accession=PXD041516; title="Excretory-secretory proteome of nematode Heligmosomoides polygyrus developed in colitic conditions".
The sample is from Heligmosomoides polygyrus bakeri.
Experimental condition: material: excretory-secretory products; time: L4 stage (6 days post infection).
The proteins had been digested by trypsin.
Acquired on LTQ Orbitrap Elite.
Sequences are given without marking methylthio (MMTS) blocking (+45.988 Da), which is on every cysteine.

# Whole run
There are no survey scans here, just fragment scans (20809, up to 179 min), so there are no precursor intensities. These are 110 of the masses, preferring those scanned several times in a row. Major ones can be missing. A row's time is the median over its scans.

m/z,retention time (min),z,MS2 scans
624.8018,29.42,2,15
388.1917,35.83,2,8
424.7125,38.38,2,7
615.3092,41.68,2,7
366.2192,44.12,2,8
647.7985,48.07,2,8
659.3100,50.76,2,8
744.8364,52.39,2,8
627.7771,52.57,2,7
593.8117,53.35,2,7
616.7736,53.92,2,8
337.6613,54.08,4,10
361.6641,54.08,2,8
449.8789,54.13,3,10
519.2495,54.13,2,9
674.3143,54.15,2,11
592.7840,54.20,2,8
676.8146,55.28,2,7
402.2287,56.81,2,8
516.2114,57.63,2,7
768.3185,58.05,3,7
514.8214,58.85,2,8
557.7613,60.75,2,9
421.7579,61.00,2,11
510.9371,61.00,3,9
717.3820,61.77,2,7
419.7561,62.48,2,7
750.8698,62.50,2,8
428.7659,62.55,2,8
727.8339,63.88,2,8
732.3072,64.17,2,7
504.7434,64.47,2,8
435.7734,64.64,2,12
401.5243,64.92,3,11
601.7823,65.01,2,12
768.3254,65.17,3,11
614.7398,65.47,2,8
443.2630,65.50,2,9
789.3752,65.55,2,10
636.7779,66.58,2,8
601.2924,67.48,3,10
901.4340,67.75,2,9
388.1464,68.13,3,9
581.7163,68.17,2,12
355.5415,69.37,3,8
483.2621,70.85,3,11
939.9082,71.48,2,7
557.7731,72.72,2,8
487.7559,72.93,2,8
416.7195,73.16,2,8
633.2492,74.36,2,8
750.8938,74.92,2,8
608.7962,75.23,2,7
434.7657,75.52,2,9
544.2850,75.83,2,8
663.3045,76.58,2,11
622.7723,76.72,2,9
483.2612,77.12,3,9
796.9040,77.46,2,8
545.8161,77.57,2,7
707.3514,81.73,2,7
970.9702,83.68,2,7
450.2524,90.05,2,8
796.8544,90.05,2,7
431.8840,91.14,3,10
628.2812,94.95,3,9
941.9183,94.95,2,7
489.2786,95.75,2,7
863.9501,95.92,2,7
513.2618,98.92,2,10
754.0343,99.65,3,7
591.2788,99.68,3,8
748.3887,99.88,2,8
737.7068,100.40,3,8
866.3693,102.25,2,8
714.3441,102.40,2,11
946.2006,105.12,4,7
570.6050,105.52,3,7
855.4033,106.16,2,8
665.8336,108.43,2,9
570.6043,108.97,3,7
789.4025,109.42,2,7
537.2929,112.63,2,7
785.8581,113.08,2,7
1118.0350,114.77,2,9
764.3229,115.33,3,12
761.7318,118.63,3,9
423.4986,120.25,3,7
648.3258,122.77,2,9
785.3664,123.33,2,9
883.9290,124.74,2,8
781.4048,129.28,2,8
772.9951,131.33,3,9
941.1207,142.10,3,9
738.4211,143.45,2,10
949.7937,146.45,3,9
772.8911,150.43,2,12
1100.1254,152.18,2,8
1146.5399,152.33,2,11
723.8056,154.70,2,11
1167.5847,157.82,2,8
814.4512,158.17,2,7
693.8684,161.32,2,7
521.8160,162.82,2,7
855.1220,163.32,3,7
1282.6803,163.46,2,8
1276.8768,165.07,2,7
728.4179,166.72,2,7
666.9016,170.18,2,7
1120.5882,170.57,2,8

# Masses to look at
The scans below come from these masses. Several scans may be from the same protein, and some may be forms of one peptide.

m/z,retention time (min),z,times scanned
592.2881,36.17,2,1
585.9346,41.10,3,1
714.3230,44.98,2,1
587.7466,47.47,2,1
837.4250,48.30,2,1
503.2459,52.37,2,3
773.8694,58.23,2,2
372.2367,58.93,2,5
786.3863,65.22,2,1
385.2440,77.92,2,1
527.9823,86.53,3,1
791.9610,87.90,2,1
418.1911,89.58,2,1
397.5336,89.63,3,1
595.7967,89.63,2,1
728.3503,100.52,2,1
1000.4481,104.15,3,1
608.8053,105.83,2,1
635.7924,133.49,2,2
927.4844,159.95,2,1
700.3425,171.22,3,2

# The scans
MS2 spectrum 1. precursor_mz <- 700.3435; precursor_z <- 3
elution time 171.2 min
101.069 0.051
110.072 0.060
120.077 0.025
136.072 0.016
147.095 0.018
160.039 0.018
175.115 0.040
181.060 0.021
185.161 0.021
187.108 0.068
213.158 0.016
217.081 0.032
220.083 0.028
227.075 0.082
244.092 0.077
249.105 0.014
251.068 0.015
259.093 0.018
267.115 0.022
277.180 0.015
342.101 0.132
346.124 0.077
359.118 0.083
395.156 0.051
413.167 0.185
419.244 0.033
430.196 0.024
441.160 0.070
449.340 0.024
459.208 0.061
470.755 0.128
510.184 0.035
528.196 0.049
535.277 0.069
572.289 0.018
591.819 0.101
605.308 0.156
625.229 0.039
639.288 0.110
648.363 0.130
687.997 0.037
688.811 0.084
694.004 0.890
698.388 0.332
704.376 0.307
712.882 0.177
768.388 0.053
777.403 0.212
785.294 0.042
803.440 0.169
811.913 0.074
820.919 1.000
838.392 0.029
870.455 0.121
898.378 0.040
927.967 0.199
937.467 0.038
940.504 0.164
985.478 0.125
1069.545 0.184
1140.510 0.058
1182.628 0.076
Peptide: QDDVSEELIEHVVGEIMR at M+1 0.99
Protein: Histidine rich calcium binding protein (HPBE_LOCUS11684, A0A3P7ZGP0)
Fragment assignments: {"y14^2": 820.919, "precursor-H2O^3": 694.004, "y6": 704.376, "y13^2": 777.403, "y16^2": 927.967, "y9": 1069.545, "y12^2": 712.882, "y7": 803.440, "y8": 940.504, "y5": 605.308, "y11^2": 648.363, "y8^2": 470.755, "y17^2": 985.478, "y15^2": 870.455, "b11-H2O^2": 639.288, "y10^2": 591.819, "b3": 359.118, "int(SEE)": 346.124, "b2": 244.092, "y10": 1182.628, "y14-H2O^2": 811.913, "b4-NH3": 441.160, "y9^2": 535.277, "int(VS)": 187.108, "int(SEEL)": 459.208, "immonium H": 110.072, "b10-H2O": 1140.510, "a1": 101.069, "b5-NH3": 528.196, "b7-H2O": 785.294, "b8-H2O": 898.378, "y3": 419.244, "int(SE)": 217.081, "int(EE)": 259.093}

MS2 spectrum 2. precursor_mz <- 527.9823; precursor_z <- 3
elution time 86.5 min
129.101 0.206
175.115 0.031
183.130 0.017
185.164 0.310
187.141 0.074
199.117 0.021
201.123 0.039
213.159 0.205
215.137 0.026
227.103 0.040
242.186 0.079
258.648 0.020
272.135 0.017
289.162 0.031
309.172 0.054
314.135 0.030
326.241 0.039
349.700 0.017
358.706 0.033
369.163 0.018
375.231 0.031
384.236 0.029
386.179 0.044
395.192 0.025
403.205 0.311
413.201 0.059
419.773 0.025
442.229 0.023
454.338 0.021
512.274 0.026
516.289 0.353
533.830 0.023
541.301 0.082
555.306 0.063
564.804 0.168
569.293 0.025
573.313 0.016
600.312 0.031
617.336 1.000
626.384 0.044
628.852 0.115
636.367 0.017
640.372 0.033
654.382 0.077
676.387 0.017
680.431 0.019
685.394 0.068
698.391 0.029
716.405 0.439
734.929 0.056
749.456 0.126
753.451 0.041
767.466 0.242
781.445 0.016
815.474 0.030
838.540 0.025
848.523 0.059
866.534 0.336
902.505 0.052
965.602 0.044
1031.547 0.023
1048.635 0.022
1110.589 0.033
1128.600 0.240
Peptide: IVIKPESVVTLNNR 0.99
Protein: DNA-directed RNA polymerase (HPBE_LOCUS15579, A0A183G2N6)
Fragment assignments: {"y5": 617.336, "y6": 716.405, "y4": 516.289, "b8": 866.534, "y3": 403.205, "a2": 185.164, "b7": 767.466, "y10": 1128.600, "b2": 213.159, "y10^2": 564.804, "b7-H2O": 749.456, "y11^2": 628.852, "int(IK)": 242.186, "y12^2": 685.394, "b8-H2O": 848.523, "int(PESV)": 413.201, "y13^2": 734.929, "y5^2": 309.172, "y8": 902.505, "y3-NH3": 386.179, "b9": 965.602, "int(PE)": 227.103, "b3": 326.241, "int(VT)": 201.123, "y6^2": 358.706, "y10-H2O": 1110.589, "b7-H2O^2": 375.231, "y5-NH3": 600.312, "y2": 289.162, "int(PES)": 314.135, "y7": 815.474, "y6-H2O": 698.391, "b7^2": 384.236, "int(PESVV)": 512.274, "int(TL)": 215.137, "a8": 838.540, "y9": 1031.547, "int(KPES)": 442.229, "b10^2": 533.830, "b10-H2O": 1048.635, "b4": 454.338, "y4^2": 258.648, "b6": 680.431, "y2-NH3": 272.135, "y12-H2O^2": 676.387, "y6-H2O^2": 349.700}

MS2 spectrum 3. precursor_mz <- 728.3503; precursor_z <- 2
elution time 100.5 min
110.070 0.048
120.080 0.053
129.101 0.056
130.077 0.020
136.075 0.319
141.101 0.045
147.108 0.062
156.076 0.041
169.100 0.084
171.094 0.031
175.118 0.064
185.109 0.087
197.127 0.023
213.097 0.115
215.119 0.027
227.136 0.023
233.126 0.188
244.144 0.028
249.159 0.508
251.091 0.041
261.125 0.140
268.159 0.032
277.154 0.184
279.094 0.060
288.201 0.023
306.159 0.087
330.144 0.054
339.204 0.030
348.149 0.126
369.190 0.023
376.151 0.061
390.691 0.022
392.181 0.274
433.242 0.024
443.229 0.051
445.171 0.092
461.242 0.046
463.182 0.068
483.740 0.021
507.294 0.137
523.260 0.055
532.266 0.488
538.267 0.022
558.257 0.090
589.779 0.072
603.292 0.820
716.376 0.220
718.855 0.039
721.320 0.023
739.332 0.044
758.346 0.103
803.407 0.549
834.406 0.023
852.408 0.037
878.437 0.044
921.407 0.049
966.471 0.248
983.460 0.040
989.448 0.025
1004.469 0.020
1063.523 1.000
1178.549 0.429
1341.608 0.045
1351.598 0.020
Peptide: LYDPYSLPAEMR at M+1 0.90
Protein: Histidine rich calcium binding protein (HPBE_LOCUS11684, A0A3P7ZGP0)
Fragment assignments: {"y9": 1063.523, "y5": 603.292, "y7": 803.407, "a2": 249.159, "y9^2": 532.266, "y10": 1178.549, "immonium Y": 136.075, "b3": 392.181, "y8": 966.471, "y6": 716.376, "int(PY-CO)": 233.126, "b2": 277.154, "int(PY)": 261.125, "y2": 306.159, "y10^2": 589.779, "int(DPYS)": 463.182, "y1": 175.118, "int(YDP)": 376.151, "y9-H2O^2": 523.260, "int(PYSL)": 461.242, "y11": 1341.608, "b6": 739.332, "b7": 852.408, "b6-H2O": 721.320, "b7-H2O": 834.406, "y8^2": 483.740}

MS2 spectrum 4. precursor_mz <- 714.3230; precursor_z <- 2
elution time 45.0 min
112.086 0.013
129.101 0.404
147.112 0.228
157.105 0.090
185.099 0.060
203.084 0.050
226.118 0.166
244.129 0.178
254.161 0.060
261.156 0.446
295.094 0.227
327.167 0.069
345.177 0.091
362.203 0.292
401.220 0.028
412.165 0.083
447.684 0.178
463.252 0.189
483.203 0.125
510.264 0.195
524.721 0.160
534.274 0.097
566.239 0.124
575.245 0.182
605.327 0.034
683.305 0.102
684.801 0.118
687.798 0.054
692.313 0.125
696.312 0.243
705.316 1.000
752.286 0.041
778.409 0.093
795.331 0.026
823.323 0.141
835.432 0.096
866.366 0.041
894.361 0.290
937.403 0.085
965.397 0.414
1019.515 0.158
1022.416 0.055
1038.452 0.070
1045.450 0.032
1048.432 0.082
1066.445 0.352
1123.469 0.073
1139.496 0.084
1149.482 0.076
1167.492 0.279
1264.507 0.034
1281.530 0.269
Peptide: RPEYGCAAATTNK 0.99
Protein: DNA-directed RNA polymerase (HPBE_LOCUS15579, A0A183G2N6)
Fragment assignments: {"precursor-H2O^2": 705.316, "y2": 261.156, "b9": 965.397, "y1-H2O": 129.101, "b10": 1066.445, "y3": 362.203, "b8": 894.361, "b11": 1167.492, "b12": 1281.530, "y1": 147.112, "y4": 463.252, "b11-H2O^2": 575.245, "b8^2": 447.684, "y2-NH3": 244.129, "b10-H2O^2": 524.721, "b7": 823.323, "b9^2": 483.203, "y3-NH3": 345.177, "a9": 937.403, "a11": 1139.496, "b7^2": 412.165, "b10-H2O": 1048.432, "b11-H2O": 1149.482, "a10": 1038.452, "b2": 254.161, "a8": 866.366, "b6": 752.286, "y6": 605.327, "b12-NH3": 1264.507, "y10": 1045.450, "a7": 795.331, "immonium R-NH3": 112.086}

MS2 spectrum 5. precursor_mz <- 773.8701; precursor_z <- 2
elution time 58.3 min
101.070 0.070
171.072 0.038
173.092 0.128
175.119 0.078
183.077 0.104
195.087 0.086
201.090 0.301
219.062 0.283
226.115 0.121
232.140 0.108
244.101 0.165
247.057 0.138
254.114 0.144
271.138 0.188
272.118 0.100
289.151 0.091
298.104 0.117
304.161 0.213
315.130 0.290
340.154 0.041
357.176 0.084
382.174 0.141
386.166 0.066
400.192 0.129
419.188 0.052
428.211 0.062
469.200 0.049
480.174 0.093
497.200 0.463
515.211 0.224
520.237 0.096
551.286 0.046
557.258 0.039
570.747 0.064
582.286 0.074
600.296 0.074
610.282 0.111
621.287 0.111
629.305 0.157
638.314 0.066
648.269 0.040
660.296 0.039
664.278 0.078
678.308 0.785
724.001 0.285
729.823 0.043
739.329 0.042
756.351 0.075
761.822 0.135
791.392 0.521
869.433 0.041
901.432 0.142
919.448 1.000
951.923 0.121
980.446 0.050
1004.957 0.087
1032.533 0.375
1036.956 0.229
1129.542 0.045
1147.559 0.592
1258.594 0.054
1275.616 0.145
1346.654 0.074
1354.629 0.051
Peptide: EAAQDIQLGTTDQ(+0.98)R 0.99
Protein: DNA-directed RNA polymerase (HPBE_LOCUS15579, A0A183G2N6)
Fragment assignments: {"y8": 919.448, "y6": 678.308, "y10": 1147.559, "y7": 791.392, "b5-H2O": 497.200, "y9": 1032.533, "b2": 201.090, "int(AQD)": 315.130, "b5": 515.211, "y2": 304.161, "int(AAQ)": 271.138, "y11-H2O^2": 629.305, "y11": 1275.616, "b3-H2O": 254.114, "y8-H2O": 901.432, "b4-H2O": 382.174, "a2": 173.092, "b6-H2O": 610.282, "y5": 621.287, "b2-H2O": 183.077, "y4": 520.237, "int(QDI)": 357.176, "y1": 175.119, "b7": 756.351, "y12": 1346.654, "immonium Q": 101.070, "y11^2": 638.314, "int(AAQD)": 386.166, "int(AQDI)": 428.211, "y11-NH3": 1258.594, "y3": 419.188, "b13-H2O": 1354.629, "y10-H2O": 1129.542, "b7-NH3": 739.329, "b8": 869.433, "y6-H2O": 660.296}

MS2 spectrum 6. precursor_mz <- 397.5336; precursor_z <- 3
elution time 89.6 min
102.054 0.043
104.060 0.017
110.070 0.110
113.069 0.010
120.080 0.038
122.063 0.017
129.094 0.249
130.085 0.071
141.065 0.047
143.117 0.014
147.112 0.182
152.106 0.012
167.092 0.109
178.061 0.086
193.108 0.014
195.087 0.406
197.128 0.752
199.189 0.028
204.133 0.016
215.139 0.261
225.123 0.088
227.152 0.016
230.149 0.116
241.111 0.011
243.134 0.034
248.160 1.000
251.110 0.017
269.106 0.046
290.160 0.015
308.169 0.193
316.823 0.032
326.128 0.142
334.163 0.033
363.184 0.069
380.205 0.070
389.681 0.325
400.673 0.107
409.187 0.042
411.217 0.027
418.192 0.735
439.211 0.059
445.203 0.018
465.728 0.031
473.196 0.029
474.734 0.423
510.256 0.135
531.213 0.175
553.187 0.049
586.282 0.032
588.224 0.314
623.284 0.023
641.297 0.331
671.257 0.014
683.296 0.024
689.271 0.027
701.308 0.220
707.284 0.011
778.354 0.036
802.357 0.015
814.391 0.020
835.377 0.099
Peptide: ELLGHMFDTK 0.99
Protein: DNA-directed RNA polymerase (HPBE_LOCUS15579, A0A183G2N6)
Fragment assignments: {"y2": 248.160, "y7^2": 418.192, "y8^2": 474.734, "int(GH)": 195.087, "y5": 641.297, "y6^2": 389.681, "a2": 215.139, "y1": 147.112, "int(GHM)": 326.128, "y4": 510.256, "y2-H2O": 230.149, "immonium H": 110.070, "int(GH-CO)": 167.092, "y7": 835.377, "b2-H2O": 225.123, "y1-NH3": 130.085, "y3": 363.184, "int(LGHM)": 439.211, "int(HM)": 269.106, "a1": 102.054, "y7-H2O^2": 409.187, "immonium F": 120.080, "y6": 778.354, "b2": 243.134, "y8^3": 316.823, "y8-H2O^2": 465.728, "int(GHMF)": 473.196, "y5-H2O": 623.284, "int(HM-CO)": 241.111}

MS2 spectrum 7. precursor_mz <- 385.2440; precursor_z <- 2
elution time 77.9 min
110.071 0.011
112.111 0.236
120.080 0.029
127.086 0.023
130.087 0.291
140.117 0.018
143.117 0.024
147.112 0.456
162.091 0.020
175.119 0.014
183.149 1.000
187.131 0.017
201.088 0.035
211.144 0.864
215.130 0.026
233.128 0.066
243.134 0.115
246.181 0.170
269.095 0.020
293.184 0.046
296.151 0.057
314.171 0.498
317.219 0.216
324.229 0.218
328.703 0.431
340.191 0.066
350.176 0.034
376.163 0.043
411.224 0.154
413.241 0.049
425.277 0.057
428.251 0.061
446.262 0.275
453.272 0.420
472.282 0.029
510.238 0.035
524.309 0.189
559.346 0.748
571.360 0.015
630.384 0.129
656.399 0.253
Peptide: (+26.02)-LALEAVK 0.90
Protein: DNA-directed RNA polymerase (HPBE_LOCUS15579, A0A183G2N6)
Fragment assignments: {"a2": 183.149, "b2": 211.144, "y5": 559.346, "int(ALE)": 314.171, "y1": 147.112, "b4": 453.272, "y1-NH3": 130.087, "y4": 446.262, "a1": 112.111, "b3": 324.229, "y3": 317.219, "b5": 524.309, "y2": 246.181, "y6": 630.384, "int(LE)": 243.134, "y4-H2O": 428.251, "a4": 425.277, "int(LEAV)": 413.241, "int(EA)": 201.088}

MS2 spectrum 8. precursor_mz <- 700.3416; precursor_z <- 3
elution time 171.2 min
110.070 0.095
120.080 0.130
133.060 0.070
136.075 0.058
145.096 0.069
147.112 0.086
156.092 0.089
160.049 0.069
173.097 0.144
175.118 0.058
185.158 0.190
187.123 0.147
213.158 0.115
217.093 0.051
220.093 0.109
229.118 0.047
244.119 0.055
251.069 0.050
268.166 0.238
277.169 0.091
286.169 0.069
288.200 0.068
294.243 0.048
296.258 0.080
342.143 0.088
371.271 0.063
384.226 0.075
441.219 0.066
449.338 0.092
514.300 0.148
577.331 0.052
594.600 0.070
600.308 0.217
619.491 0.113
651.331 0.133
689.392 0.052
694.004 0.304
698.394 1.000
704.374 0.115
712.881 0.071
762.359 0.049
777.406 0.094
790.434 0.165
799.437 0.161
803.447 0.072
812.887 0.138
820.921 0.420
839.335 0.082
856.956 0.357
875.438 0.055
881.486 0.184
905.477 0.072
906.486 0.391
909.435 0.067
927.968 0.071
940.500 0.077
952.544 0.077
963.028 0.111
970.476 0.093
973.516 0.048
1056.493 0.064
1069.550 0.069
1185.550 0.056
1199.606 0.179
Peptide: QDDVSEELIEHVVGEIMR at M+1 0.95
Protein: Histidine rich calcium binding protein (HPBE_LOCUS11684, A0A3P7ZGP0)
Fragment assignments: {"y14^2": 820.921, "precursor-H2O^3": 694.004, "y6": 704.374, "immonium H": 110.070, "y13^2": 777.406, "y8": 940.500, "y7": 803.447, "y16^2": 927.968, "y12^2": 712.881, "y9": 1069.550, "y1": 175.118}

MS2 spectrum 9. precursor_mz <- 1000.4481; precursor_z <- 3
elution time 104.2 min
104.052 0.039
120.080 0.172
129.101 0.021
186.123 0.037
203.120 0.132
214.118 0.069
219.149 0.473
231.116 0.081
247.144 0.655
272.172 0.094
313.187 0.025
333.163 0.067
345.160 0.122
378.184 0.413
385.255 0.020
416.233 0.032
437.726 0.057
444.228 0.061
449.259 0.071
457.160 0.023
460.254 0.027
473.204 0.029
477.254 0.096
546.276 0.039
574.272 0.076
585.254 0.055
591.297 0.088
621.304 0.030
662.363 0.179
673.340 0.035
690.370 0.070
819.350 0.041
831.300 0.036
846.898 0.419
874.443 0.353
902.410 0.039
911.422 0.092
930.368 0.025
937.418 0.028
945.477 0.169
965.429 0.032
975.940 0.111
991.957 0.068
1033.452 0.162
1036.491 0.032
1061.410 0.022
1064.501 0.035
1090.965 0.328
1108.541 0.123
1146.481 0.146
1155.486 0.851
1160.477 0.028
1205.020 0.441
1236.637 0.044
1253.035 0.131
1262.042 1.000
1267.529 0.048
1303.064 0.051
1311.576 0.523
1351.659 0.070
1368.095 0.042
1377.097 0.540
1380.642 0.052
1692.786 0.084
Peptide: FVMVNVEDDEEPEDDKYAPDGGYIPR 0.99
Protein: Thioredoxin domain-containing protein (HPBE_LOCUS14986, A0A183G1C9)
Fragment assignments: {"y22^2": 1262.042, "y20^2": 1155.486, "b2": 247.144, "y24^2": 1377.097, "y23^2": 1311.576, "a2": 219.149, "y21^2": 1205.020, "y15^2": 846.898, "b3": 378.184, "y8": 874.443, "y19^2": 1090.965, "y6": 662.363, "immonium F": 120.080, "y9": 945.477, "y18^2": 1033.452, "y20-H2O^2": 1146.481, "int(VM-CO)": 203.120, "y22-H2O^2": 1253.035, "y10": 1108.541, "int(MVN)": 345.160, "y17^2": 975.940, "b4": 477.254, "y2": 272.172, "y16^2": 911.422, "b5": 591.297, "y15": 1692.786, "int(VM)": 231.116, "b5-NH3": 574.272, "a4": 449.259, "b6": 690.370, "y12": 1351.659, "int(VN)": 214.118, "int(VMVN)": 444.228, "y8^2": 437.726, "int(PEDDK)": 585.254, "y23-NH3^2": 1303.064, "y11": 1236.637, "y24-H2O^2": 1368.095, "y16-H2O^2": 902.410, "immonium M": 104.052, "int(VN-CO)": 186.123, "b6-NH3": 673.340, "int(KYAP)": 460.254, "int(VNV)": 313.187, "int(PEDD)": 457.160, "y3": 385.255}

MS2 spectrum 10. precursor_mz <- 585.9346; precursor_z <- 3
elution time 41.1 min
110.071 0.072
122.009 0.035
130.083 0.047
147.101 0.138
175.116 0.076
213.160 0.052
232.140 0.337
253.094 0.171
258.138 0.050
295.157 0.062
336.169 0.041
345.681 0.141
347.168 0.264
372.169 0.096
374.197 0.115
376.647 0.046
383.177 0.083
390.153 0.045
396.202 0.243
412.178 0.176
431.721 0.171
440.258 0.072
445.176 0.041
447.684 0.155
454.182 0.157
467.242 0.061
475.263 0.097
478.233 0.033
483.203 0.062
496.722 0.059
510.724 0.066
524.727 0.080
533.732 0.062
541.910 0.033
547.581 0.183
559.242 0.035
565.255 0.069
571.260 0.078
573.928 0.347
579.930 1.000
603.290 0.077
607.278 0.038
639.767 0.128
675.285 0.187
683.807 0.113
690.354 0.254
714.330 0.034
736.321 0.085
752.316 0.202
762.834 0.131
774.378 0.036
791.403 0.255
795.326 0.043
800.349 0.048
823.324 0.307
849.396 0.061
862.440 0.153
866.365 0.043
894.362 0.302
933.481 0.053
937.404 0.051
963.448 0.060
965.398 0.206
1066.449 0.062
Relative to scan 4, this peptide measures about 328.15 Da heavier. Shared peaks include scan 4's b7, b8, b8^2, b9, b9^2 and b10. Shifted by that mass: scan 4's y1 to 475.263 (y4 here), y3 to 690.354 (y6 here), y4 to 791.403 (y7 here), y6 to 933.481 (y9 here).
Peptide: RPEYGCAAATTNKN(+0.98)GR 0.99
Protein: DNA-directed RNA polymerase (HPBE_LOCUS15579, A0A183G2N6)
Fragment assignments: {"precursor-H2O^3": 579.930, "y2": 232.140, "b7": 823.324, "b8": 894.362, "y3": 347.168, "y7": 791.403, "y6": 690.354, "y7^2": 396.202, "b9": 965.398, "y8^2": 431.721, "b8^2": 447.684, "y8": 862.440, "y6^2": 345.681, "b14^2": 762.834, "y4": 475.263, "b5": 603.290, "b10": 1066.449, "b10^2": 533.732, "b9^2": 483.203, "y5^2": 295.157, "y9^2": 467.242, "y9": 933.481, "a9": 937.404, "y15^2": 800.349, "b6^2": 376.647, "a8": 866.365, "a7": 795.326, "y7-NH3": 774.378}

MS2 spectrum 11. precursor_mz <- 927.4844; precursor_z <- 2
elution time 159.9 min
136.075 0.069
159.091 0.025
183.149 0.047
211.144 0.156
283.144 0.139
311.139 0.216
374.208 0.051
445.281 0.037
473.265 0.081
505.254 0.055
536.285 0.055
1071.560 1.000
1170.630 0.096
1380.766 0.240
Peptide: YFYPLVPQLIDAMQR 0.90
Protein: Thioredoxin domain-containing protein (HPBE_LOCUS14986, A0A183G1C9)
Fragment assignments: {"y9": 1071.560, "y12": 1380.766, "b2": 311.139, "int(PL)": 211.144, "a2": 283.144, "y10": 1170.630, "immonium Y": 136.075, "y9^2": 536.285, "y4": 505.254, "int(YPL)": 374.208, "int(PL-CO)": 183.149}

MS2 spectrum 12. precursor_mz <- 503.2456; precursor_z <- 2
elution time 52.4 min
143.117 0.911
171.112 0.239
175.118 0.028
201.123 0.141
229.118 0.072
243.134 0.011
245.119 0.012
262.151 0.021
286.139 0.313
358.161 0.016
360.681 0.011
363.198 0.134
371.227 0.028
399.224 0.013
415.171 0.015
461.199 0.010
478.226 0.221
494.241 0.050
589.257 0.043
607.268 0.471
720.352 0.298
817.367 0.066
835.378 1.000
Peptide: GIDLEDTSR 0.99
Protein: DNA-directed RNA polymerase (HPBE_LOCUS15579, A0A183G2N6)
Fragment assignments: {"y7": 835.378, "a2": 143.117, "y5": 607.268, "b3": 286.139, "y6": 720.352, "b2": 171.112, "y4": 478.226, "int(ID-CO)": 201.123, "y3": 363.198, "int(ID)": 229.118, "y7-H2O": 817.367, "precursor-H2O^2": 494.241, "y5-H2O": 589.257, "y1": 175.118, "a4": 371.227, "y2": 262.151, "int(DLE)": 358.161, "b4": 399.224, "y6^2": 360.681, "int(LE)": 243.134, "y4-NH3": 461.199}

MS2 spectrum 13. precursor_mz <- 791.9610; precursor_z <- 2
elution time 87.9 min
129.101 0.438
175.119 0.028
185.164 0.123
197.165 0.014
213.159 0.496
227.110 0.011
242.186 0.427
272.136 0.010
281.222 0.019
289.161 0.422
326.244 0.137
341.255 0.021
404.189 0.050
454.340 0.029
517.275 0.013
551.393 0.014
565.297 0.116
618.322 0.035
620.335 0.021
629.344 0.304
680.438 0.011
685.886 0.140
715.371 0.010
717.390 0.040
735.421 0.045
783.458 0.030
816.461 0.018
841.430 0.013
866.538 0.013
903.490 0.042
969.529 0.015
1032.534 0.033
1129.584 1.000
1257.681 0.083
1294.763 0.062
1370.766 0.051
Relative to scan 2, this peptide measures about 0.98 Da heavier. Shared peaks include scan 2's b2, b3, b4, b6, b8 and y2. Moved by the same mass: that scan's y3 to 404.189, y4 to 517.275, y5 to 618.322, y6 to 717.390, y7 to 816.461.
Peptide: IVIKPESVVTLN(+0.98)NR 0.99
Protein: DNA-directed RNA polymerase (HPBE_LOCUS15579, A0A183G2N6)
Fragment assignments: {"y10": 1129.584, "b2": 213.159, "int(IK)": 242.186, "y2": 289.161, "y11^2": 629.344, "y12^2": 685.886, "b3": 326.244, "a2": 185.164, "y10^2": 565.297, "y11": 1257.681, "b12": 1294.763, "y12": 1370.766, "y3": 404.189, "y13^2": 735.421, "y8": 903.490, "y6": 717.390, "y5": 618.322, "y9": 1032.534, "b4": 454.340, "y1": 175.119, "y11-H2O^2": 620.335, "int(VIK)": 341.255, "y7": 816.461, "b5": 551.393, "b8": 866.538, "y4": 517.275, "b6": 680.438, "y2-NH3": 272.136}

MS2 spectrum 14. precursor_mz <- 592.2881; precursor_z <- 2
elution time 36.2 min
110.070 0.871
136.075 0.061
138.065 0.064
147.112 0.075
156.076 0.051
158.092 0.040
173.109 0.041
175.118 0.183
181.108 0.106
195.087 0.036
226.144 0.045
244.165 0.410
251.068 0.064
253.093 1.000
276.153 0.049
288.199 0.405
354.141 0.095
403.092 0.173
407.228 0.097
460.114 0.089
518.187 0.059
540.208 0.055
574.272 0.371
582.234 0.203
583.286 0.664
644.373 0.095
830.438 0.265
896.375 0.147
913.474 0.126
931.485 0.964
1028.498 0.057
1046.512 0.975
Peptide: HDTGEQVEIR 0.99
Protein: Histidine rich calcium binding protein (HPBE_LOCUS11684, A0A3P7ZGP0)
Fragment assignments: {"b2": 253.093, "y9": 1046.512, "y8": 931.485, "immonium H": 110.070, "precursor-H2O^2": 583.286, "y7": 830.438, "y1": 175.118, "b8": 896.375, "y8-H2O": 913.474, "b3": 354.141, "y5": 644.373, "y9-H2O": 1028.498, "b5": 540.208, "y1-NH3": 158.092}

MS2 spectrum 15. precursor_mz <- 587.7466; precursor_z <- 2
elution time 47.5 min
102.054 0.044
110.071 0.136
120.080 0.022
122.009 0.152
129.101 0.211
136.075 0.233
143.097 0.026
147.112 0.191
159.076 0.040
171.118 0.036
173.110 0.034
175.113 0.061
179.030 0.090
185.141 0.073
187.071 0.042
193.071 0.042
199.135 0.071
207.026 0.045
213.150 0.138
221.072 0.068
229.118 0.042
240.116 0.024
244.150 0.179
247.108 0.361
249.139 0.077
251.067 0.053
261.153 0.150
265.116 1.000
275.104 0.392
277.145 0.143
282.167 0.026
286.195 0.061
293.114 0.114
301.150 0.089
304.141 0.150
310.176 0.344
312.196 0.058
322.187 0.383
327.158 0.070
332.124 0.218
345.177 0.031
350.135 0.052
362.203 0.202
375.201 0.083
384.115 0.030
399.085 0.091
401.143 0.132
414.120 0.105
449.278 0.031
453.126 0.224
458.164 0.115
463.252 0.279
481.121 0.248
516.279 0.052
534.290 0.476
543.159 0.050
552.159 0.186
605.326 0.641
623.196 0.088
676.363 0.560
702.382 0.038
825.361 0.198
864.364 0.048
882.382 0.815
Relative to scan 4, this peptide measures about 253.15 Da lighter. The peaks in common include that scan's y1, y2, y3, y4 and y6.
Peptide: EYGCAAATTNK 0.99
Protein: DNA-directed RNA polymerase (HPBE_LOCUS15579, A0A183G2N6)
Fragment assignments: {"a2": 265.116, "y9": 882.382, "y6": 605.326, "y7": 676.363, "y5": 534.290, "b2-H2O": 275.104, "y4": 463.252, "b4-H2O": 481.121, "immonium Y": 136.075, "b3-H2O": 332.124, "y1-H2O": 129.101, "y3": 362.203, "y8": 825.361, "y1": 147.112, "b5-H2O": 552.159, "y2": 261.153, "b2": 293.114, "int(GC-CO)": 179.030, "b6-H2O": 623.196, "b3": 350.135, "y5-H2O": 516.279, "y9-H2O": 864.364, "int(GC)": 207.026, "a1": 102.054, "y3-NH3": 345.177}

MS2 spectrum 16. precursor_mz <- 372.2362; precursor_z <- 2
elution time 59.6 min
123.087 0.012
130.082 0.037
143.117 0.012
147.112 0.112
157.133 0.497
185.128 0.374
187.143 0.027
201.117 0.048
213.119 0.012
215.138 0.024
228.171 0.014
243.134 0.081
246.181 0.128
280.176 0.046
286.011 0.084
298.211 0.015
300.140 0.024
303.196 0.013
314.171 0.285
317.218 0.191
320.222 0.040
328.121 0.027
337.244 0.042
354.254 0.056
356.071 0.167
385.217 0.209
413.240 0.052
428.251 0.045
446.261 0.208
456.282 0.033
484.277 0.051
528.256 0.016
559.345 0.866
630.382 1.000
Compared with scan 7, the neutral mass is about 26.02 Da lighter. Shared peaks include that scan's y1, y2, y3, y4, y5 and y6. Moved by the same mass: scan 7's b2 to 185.128, b3 to 298.211.
Peptide: LALEAVK 0.99
Protein: DNA-directed RNA polymerase (HPBE_LOCUS15579, A0A183G2N6)
Fragment assignments: {"y6": 630.382, "y5": 559.345, "a2": 157.133, "b2": 185.128, "int(ALE)": 314.171, "y4": 446.261, "y3": 317.218, "y2": 246.181, "y1": 147.112, "int(LE)": 243.134, "int(LEAV)": 413.240, "y5^2": 280.176, "y4-H2O": 428.251, "int(LE-CO)": 215.138, "b3": 298.211, "y2-H2O": 228.171}

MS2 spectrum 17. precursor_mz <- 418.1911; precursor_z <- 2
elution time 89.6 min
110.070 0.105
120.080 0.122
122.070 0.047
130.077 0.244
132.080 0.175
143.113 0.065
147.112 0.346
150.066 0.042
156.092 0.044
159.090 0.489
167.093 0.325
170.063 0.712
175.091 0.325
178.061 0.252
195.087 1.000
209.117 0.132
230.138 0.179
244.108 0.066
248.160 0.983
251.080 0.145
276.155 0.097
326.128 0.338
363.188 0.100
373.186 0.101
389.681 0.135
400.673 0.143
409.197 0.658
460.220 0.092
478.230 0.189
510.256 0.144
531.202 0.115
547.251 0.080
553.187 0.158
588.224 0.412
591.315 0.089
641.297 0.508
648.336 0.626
Compared with scan 6, the neutral mass is about 355.21 Da lighter. The peaks in common include that scan's y1, y2, y3, y4, y5 and y6^2.
Peptide: GHMFDTK 0.99
Protein: DNA-directed RNA polymerase (HPBE_LOCUS15579, A0A183G2N6)
Fragment assignments: {"b2": 195.087, "y2": 248.160, "y5": 641.297, "b5": 588.224, "y1": 147.112, "b3": 326.128, "a2": 167.093, "y4": 510.256, "y6^2": 389.681, "immonium F": 120.080, "int(HMFD)": 531.202, "immonium H": 110.070, "y3": 363.188}

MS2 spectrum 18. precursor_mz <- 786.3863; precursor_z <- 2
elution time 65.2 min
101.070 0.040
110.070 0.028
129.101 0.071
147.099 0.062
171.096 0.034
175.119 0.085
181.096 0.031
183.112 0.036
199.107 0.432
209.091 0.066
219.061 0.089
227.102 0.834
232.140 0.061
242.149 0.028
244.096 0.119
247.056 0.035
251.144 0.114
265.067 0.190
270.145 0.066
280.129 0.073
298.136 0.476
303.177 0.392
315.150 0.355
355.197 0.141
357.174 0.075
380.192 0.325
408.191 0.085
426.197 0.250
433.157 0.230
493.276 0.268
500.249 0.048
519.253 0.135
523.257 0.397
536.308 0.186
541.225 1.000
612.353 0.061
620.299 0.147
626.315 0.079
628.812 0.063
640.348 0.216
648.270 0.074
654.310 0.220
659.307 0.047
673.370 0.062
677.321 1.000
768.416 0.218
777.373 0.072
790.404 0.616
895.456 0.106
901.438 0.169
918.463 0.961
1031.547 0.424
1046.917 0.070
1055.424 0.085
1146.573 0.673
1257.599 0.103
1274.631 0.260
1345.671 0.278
Peptide: (+26.02)-EAAQDIQLGTTDQR 0.90
Protein: DNA-directed RNA polymerase (HPBE_LOCUS15579, A0A183G2N6)
Fragment assignments: {"y6": 677.321, "b5": 541.225, "y8": 918.463, "b2": 227.102, "y10": 1146.573, "y7": 790.404, "b3": 298.136, "a2": 199.107, "y9": 1031.547, "y2": 303.177, "y12": 1345.671, "y11": 1274.631, "b4": 426.197, "b6": 654.310, "y8-NH3": 901.438, "y5": 620.299, "y4": 519.253, "b8": 895.456, "y11-NH3": 1257.599, "b4-H2O": 408.191, "y1": 175.119, "a6": 626.315, "int(QDI)": 357.174, "b3-H2O": 280.129, "precursor-H2O^2": 777.373, "a3": 270.145, "b2-H2O": 209.091, "y11-H2O^2": 628.812, "y6-H2O": 659.307, "immonium Q": 101.070, "int(IQ)": 242.149}

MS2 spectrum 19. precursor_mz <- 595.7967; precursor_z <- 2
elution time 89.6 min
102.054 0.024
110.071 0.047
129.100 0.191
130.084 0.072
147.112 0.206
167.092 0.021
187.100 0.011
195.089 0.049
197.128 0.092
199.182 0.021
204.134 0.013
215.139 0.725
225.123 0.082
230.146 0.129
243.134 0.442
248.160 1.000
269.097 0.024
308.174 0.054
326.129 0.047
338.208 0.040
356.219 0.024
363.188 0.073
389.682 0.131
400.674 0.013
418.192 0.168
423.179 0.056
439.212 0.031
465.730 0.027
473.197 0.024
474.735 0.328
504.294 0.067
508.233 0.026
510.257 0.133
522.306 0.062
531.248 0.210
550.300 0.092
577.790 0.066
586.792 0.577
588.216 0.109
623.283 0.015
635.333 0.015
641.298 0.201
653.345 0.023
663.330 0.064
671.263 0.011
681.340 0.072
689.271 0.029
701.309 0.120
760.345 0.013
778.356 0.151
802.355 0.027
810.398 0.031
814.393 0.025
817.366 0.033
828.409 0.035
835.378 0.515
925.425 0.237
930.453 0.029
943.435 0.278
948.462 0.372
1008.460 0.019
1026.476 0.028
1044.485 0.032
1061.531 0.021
Same neutral mass as scan 6, at another charge and at about the same time. Shared peaks include scan 6's y3, y4, y5, y6, y6^2, y7, y7^2 and y8^2.
Peptide: ELLGHMFDTK 0.99
Protein: DNA-directed RNA polymerase (HPBE_LOCUS15579, A0A183G2N6)
Fragment assignments: {"y2": 248.160, "a2": 215.139, "precursor-H2O^2": 586.792, "y7": 835.378, "b2": 243.134, "y8": 948.462, "y8^2": 474.735, "b8": 943.435, "b8-H2O": 925.425, "y1": 147.112, "y5": 641.298, "y7^2": 418.192, "y6": 778.356, "y4": 510.257, "y6^2": 389.682, "b5": 550.300, "b2-H2O": 225.123, "y3": 363.188, "b6": 681.340, "y1-NH3": 130.084, "b6-H2O": 663.330, "a5": 522.306, "int(LGH)": 308.174, "int(GH)": 195.089, "immonium H": 110.071, "int(GHM)": 326.129, "b3-H2O": 338.208, "b7": 828.409, "y7-H2O": 817.366, "b9": 1044.485, "b7-H2O": 810.398, "int(LGHM)": 439.212, "y8-H2O": 930.453, "b9-H2O": 1026.476, "y8-H2O^2": 465.730, "int(GHMF)": 473.197, "a1": 102.054, "b3": 356.219, "a6": 653.345, "int(GH-CO)": 167.092, "y5-H2O": 623.283, "y6-H2O": 760.345}

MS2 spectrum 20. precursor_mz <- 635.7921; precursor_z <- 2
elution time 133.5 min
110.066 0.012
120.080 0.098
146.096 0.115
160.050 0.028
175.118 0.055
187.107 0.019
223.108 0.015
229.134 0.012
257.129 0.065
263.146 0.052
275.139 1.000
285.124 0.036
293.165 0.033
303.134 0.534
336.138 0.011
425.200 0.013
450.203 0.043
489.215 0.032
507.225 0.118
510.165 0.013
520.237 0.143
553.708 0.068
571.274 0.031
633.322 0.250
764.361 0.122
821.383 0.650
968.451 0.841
Peptide: not identified

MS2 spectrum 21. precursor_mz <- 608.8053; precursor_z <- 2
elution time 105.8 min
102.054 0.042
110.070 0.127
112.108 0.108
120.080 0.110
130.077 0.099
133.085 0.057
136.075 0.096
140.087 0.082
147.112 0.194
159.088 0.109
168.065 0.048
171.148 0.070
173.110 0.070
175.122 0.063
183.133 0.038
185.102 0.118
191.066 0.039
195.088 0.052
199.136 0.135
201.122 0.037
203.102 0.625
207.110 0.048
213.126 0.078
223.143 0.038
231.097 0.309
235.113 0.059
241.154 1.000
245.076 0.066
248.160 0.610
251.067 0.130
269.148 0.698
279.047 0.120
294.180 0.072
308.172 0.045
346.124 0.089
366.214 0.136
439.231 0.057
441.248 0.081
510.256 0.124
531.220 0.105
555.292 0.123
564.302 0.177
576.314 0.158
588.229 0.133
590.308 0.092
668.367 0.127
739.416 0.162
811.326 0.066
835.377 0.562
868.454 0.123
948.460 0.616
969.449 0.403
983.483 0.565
Relative to scan 6, this peptide measures about 26.02 Da heavier. Shared peaks include scan 6's y1, y2, y4 and y7. Moved by the same mass: scan 6's b2 to 269.148.
Peptide: (+26.02)-ELLGHMFDTK 0.85
Protein: DNA-directed RNA polymerase (HPBE_LOCUS15579, A0A183G2N6)
Fragment assignments: {"a2": 241.154, "b2": 269.148, "y8": 948.460, "y2": 248.160, "y7": 835.377, "b8": 969.449, "y1": 147.112, "b5": 576.314, "immonium H": 110.070, "y4": 510.256, "immonium F": 120.080, "int(GH)": 195.088, "int(LGH)": 308.172, "immonium E": 102.054}

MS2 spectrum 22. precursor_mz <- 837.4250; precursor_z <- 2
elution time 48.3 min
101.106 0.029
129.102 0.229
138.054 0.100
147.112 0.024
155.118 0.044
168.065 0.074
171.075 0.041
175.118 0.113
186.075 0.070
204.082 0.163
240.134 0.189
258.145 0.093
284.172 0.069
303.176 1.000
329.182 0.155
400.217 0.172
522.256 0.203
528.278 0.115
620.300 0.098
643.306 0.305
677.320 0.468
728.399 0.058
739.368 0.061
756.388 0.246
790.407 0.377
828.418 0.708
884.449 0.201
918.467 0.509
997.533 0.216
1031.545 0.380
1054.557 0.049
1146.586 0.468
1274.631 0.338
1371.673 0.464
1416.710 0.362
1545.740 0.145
Against scan 18, the neutral mass is about 102.08 Da heavier. The peaks in common include that scan's y2, y5, y6, y7, y8, y9, y10 and y11. Shifted by that mass: that scan's b2 to 329.182 (b3 here), b3 to 400.217 (b4 here), b4 to 528.278 (b5 here), b5 to 643.306 (b6 here), b6 to 756.388 (b7 here).
Peptide: KEAAQDIQLGTTDQR 0.99
Protein: DNA-directed RNA polymerase (HPBE_LOCUS15579, A0A183G2N6)
Fragment assignments: {"y2": 303.176, "precursor-H2O^2": 828.418, "y8": 918.467, "y10": 1146.586, "y6": 677.320, "b13": 1371.673, "y9": 1031.545, "y7": 790.407, "y13": 1416.710, "y11": 1274.631, "b6": 643.306, "b7": 756.388, "b9": 997.533, "b8": 884.449, "b2-H2O": 240.134, "b4": 400.217, "b3": 329.182, "y14": 1545.740, "b5": 528.278, "y1": 175.118, "y5": 620.300, "b2": 258.145, "b7-NH3": 739.368, "a7": 728.399, "b10": 1054.557, "a1": 101.106}

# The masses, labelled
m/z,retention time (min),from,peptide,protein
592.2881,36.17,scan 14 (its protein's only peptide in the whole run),HDTGEQVEIR,Histidine rich calcium binding protein (A0A3P7ZGP0) (rests on one peptide)
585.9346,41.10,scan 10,RPEYGCAAATTNKN(+0.98)GR,DNA-directed RNA polymerase (A0A183G2N6)
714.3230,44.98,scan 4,RPEYGCAAATTNK,DNA-directed RNA polymerase (A0A183G2N6)
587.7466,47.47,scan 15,EYGCAAATTNK,DNA-directed RNA polymerase (A0A183G2N6)
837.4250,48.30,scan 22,KEAAQDIQLGTTDQR,DNA-directed RNA polymerase (A0A183G2N6)
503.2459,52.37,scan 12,GIDLEDTSR,DNA-directed RNA polymerase (A0A183G2N6)
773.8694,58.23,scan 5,EAAQDIQLGTTDQ(+0.98)R,DNA-directed RNA polymerase (A0A183G2N6)
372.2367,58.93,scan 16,LALEAVK,DNA-directed RNA polymerase (A0A183G2N6)
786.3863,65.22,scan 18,(+26.02)-EAAQDIQLGTTDQR,DNA-directed RNA polymerase (A0A183G2N6)
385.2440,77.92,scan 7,(+26.02)-LALEAVK,DNA-directed RNA polymerase (A0A183G2N6)
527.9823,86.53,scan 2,IVIKPESVVTLNNR,DNA-directed RNA polymerase (A0A183G2N6)
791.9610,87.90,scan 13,IVIKPESVVTLN(+0.98)NR,DNA-directed RNA polymerase (A0A183G2N6)
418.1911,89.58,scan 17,GHMFDTK,DNA-directed RNA polymerase (A0A183G2N6)
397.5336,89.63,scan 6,ELLGHMFDTK,DNA-directed RNA polymerase (A0A183G2N6)
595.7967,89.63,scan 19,ELLGHMFDTK,DNA-directed RNA polymerase (A0A183G2N6)
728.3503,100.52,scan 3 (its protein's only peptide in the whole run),LYDPYSLPAEMR at M+1,Histidine rich calcium binding protein (A0A3P7ZGP0) (rests on one peptide)
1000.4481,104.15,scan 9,FVMVNVEDDEEPEDDKYAPDGGYIPR,Thioredoxin domain-containing protein (A0A183G1C9)
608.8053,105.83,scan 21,(+26.02)-ELLGHMFDTK,DNA-directed RNA polymerase (A0A183G2N6)
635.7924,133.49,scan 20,unassigned,-
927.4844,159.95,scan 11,YFYPLVPQLIDAMQR,Thioredoxin domain-containing protein (A0A183G1C9)
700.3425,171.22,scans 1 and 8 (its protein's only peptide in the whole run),QDDVSEELIEHVVGEIMR at M+1,Histidine rich calcium binding protein (A0A3P7ZGP0) (rests on one peptide)

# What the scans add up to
- Scans 1, 3, 8 and 14: 3 peptides of Histidine rich calcium binding protein (HPBE_LOCUS11684, A0A3P7ZGP0). These scans cover residues 355-366, 371-388 and 451-460 of its 513 residues.
- Scans 2, 4, 5, 6, 7, 10, 12, 13, 15, 16, 17, 18, 19, 21 and 22: 10 peptides of DNA-directed RNA polymerase (HPBE_LOCUS15579, A0A183G2N6). These scans cover residues 43-78, 89-97, 99-108 and 121-136 of its 147 residues.
- Scans 9 and 11: 2 peptides of Thioredoxin domain-containing protein (HPBE_LOCUS14986, A0A183G1C9). These scans cover residues 66-91 and 115-129 of its 180 residues.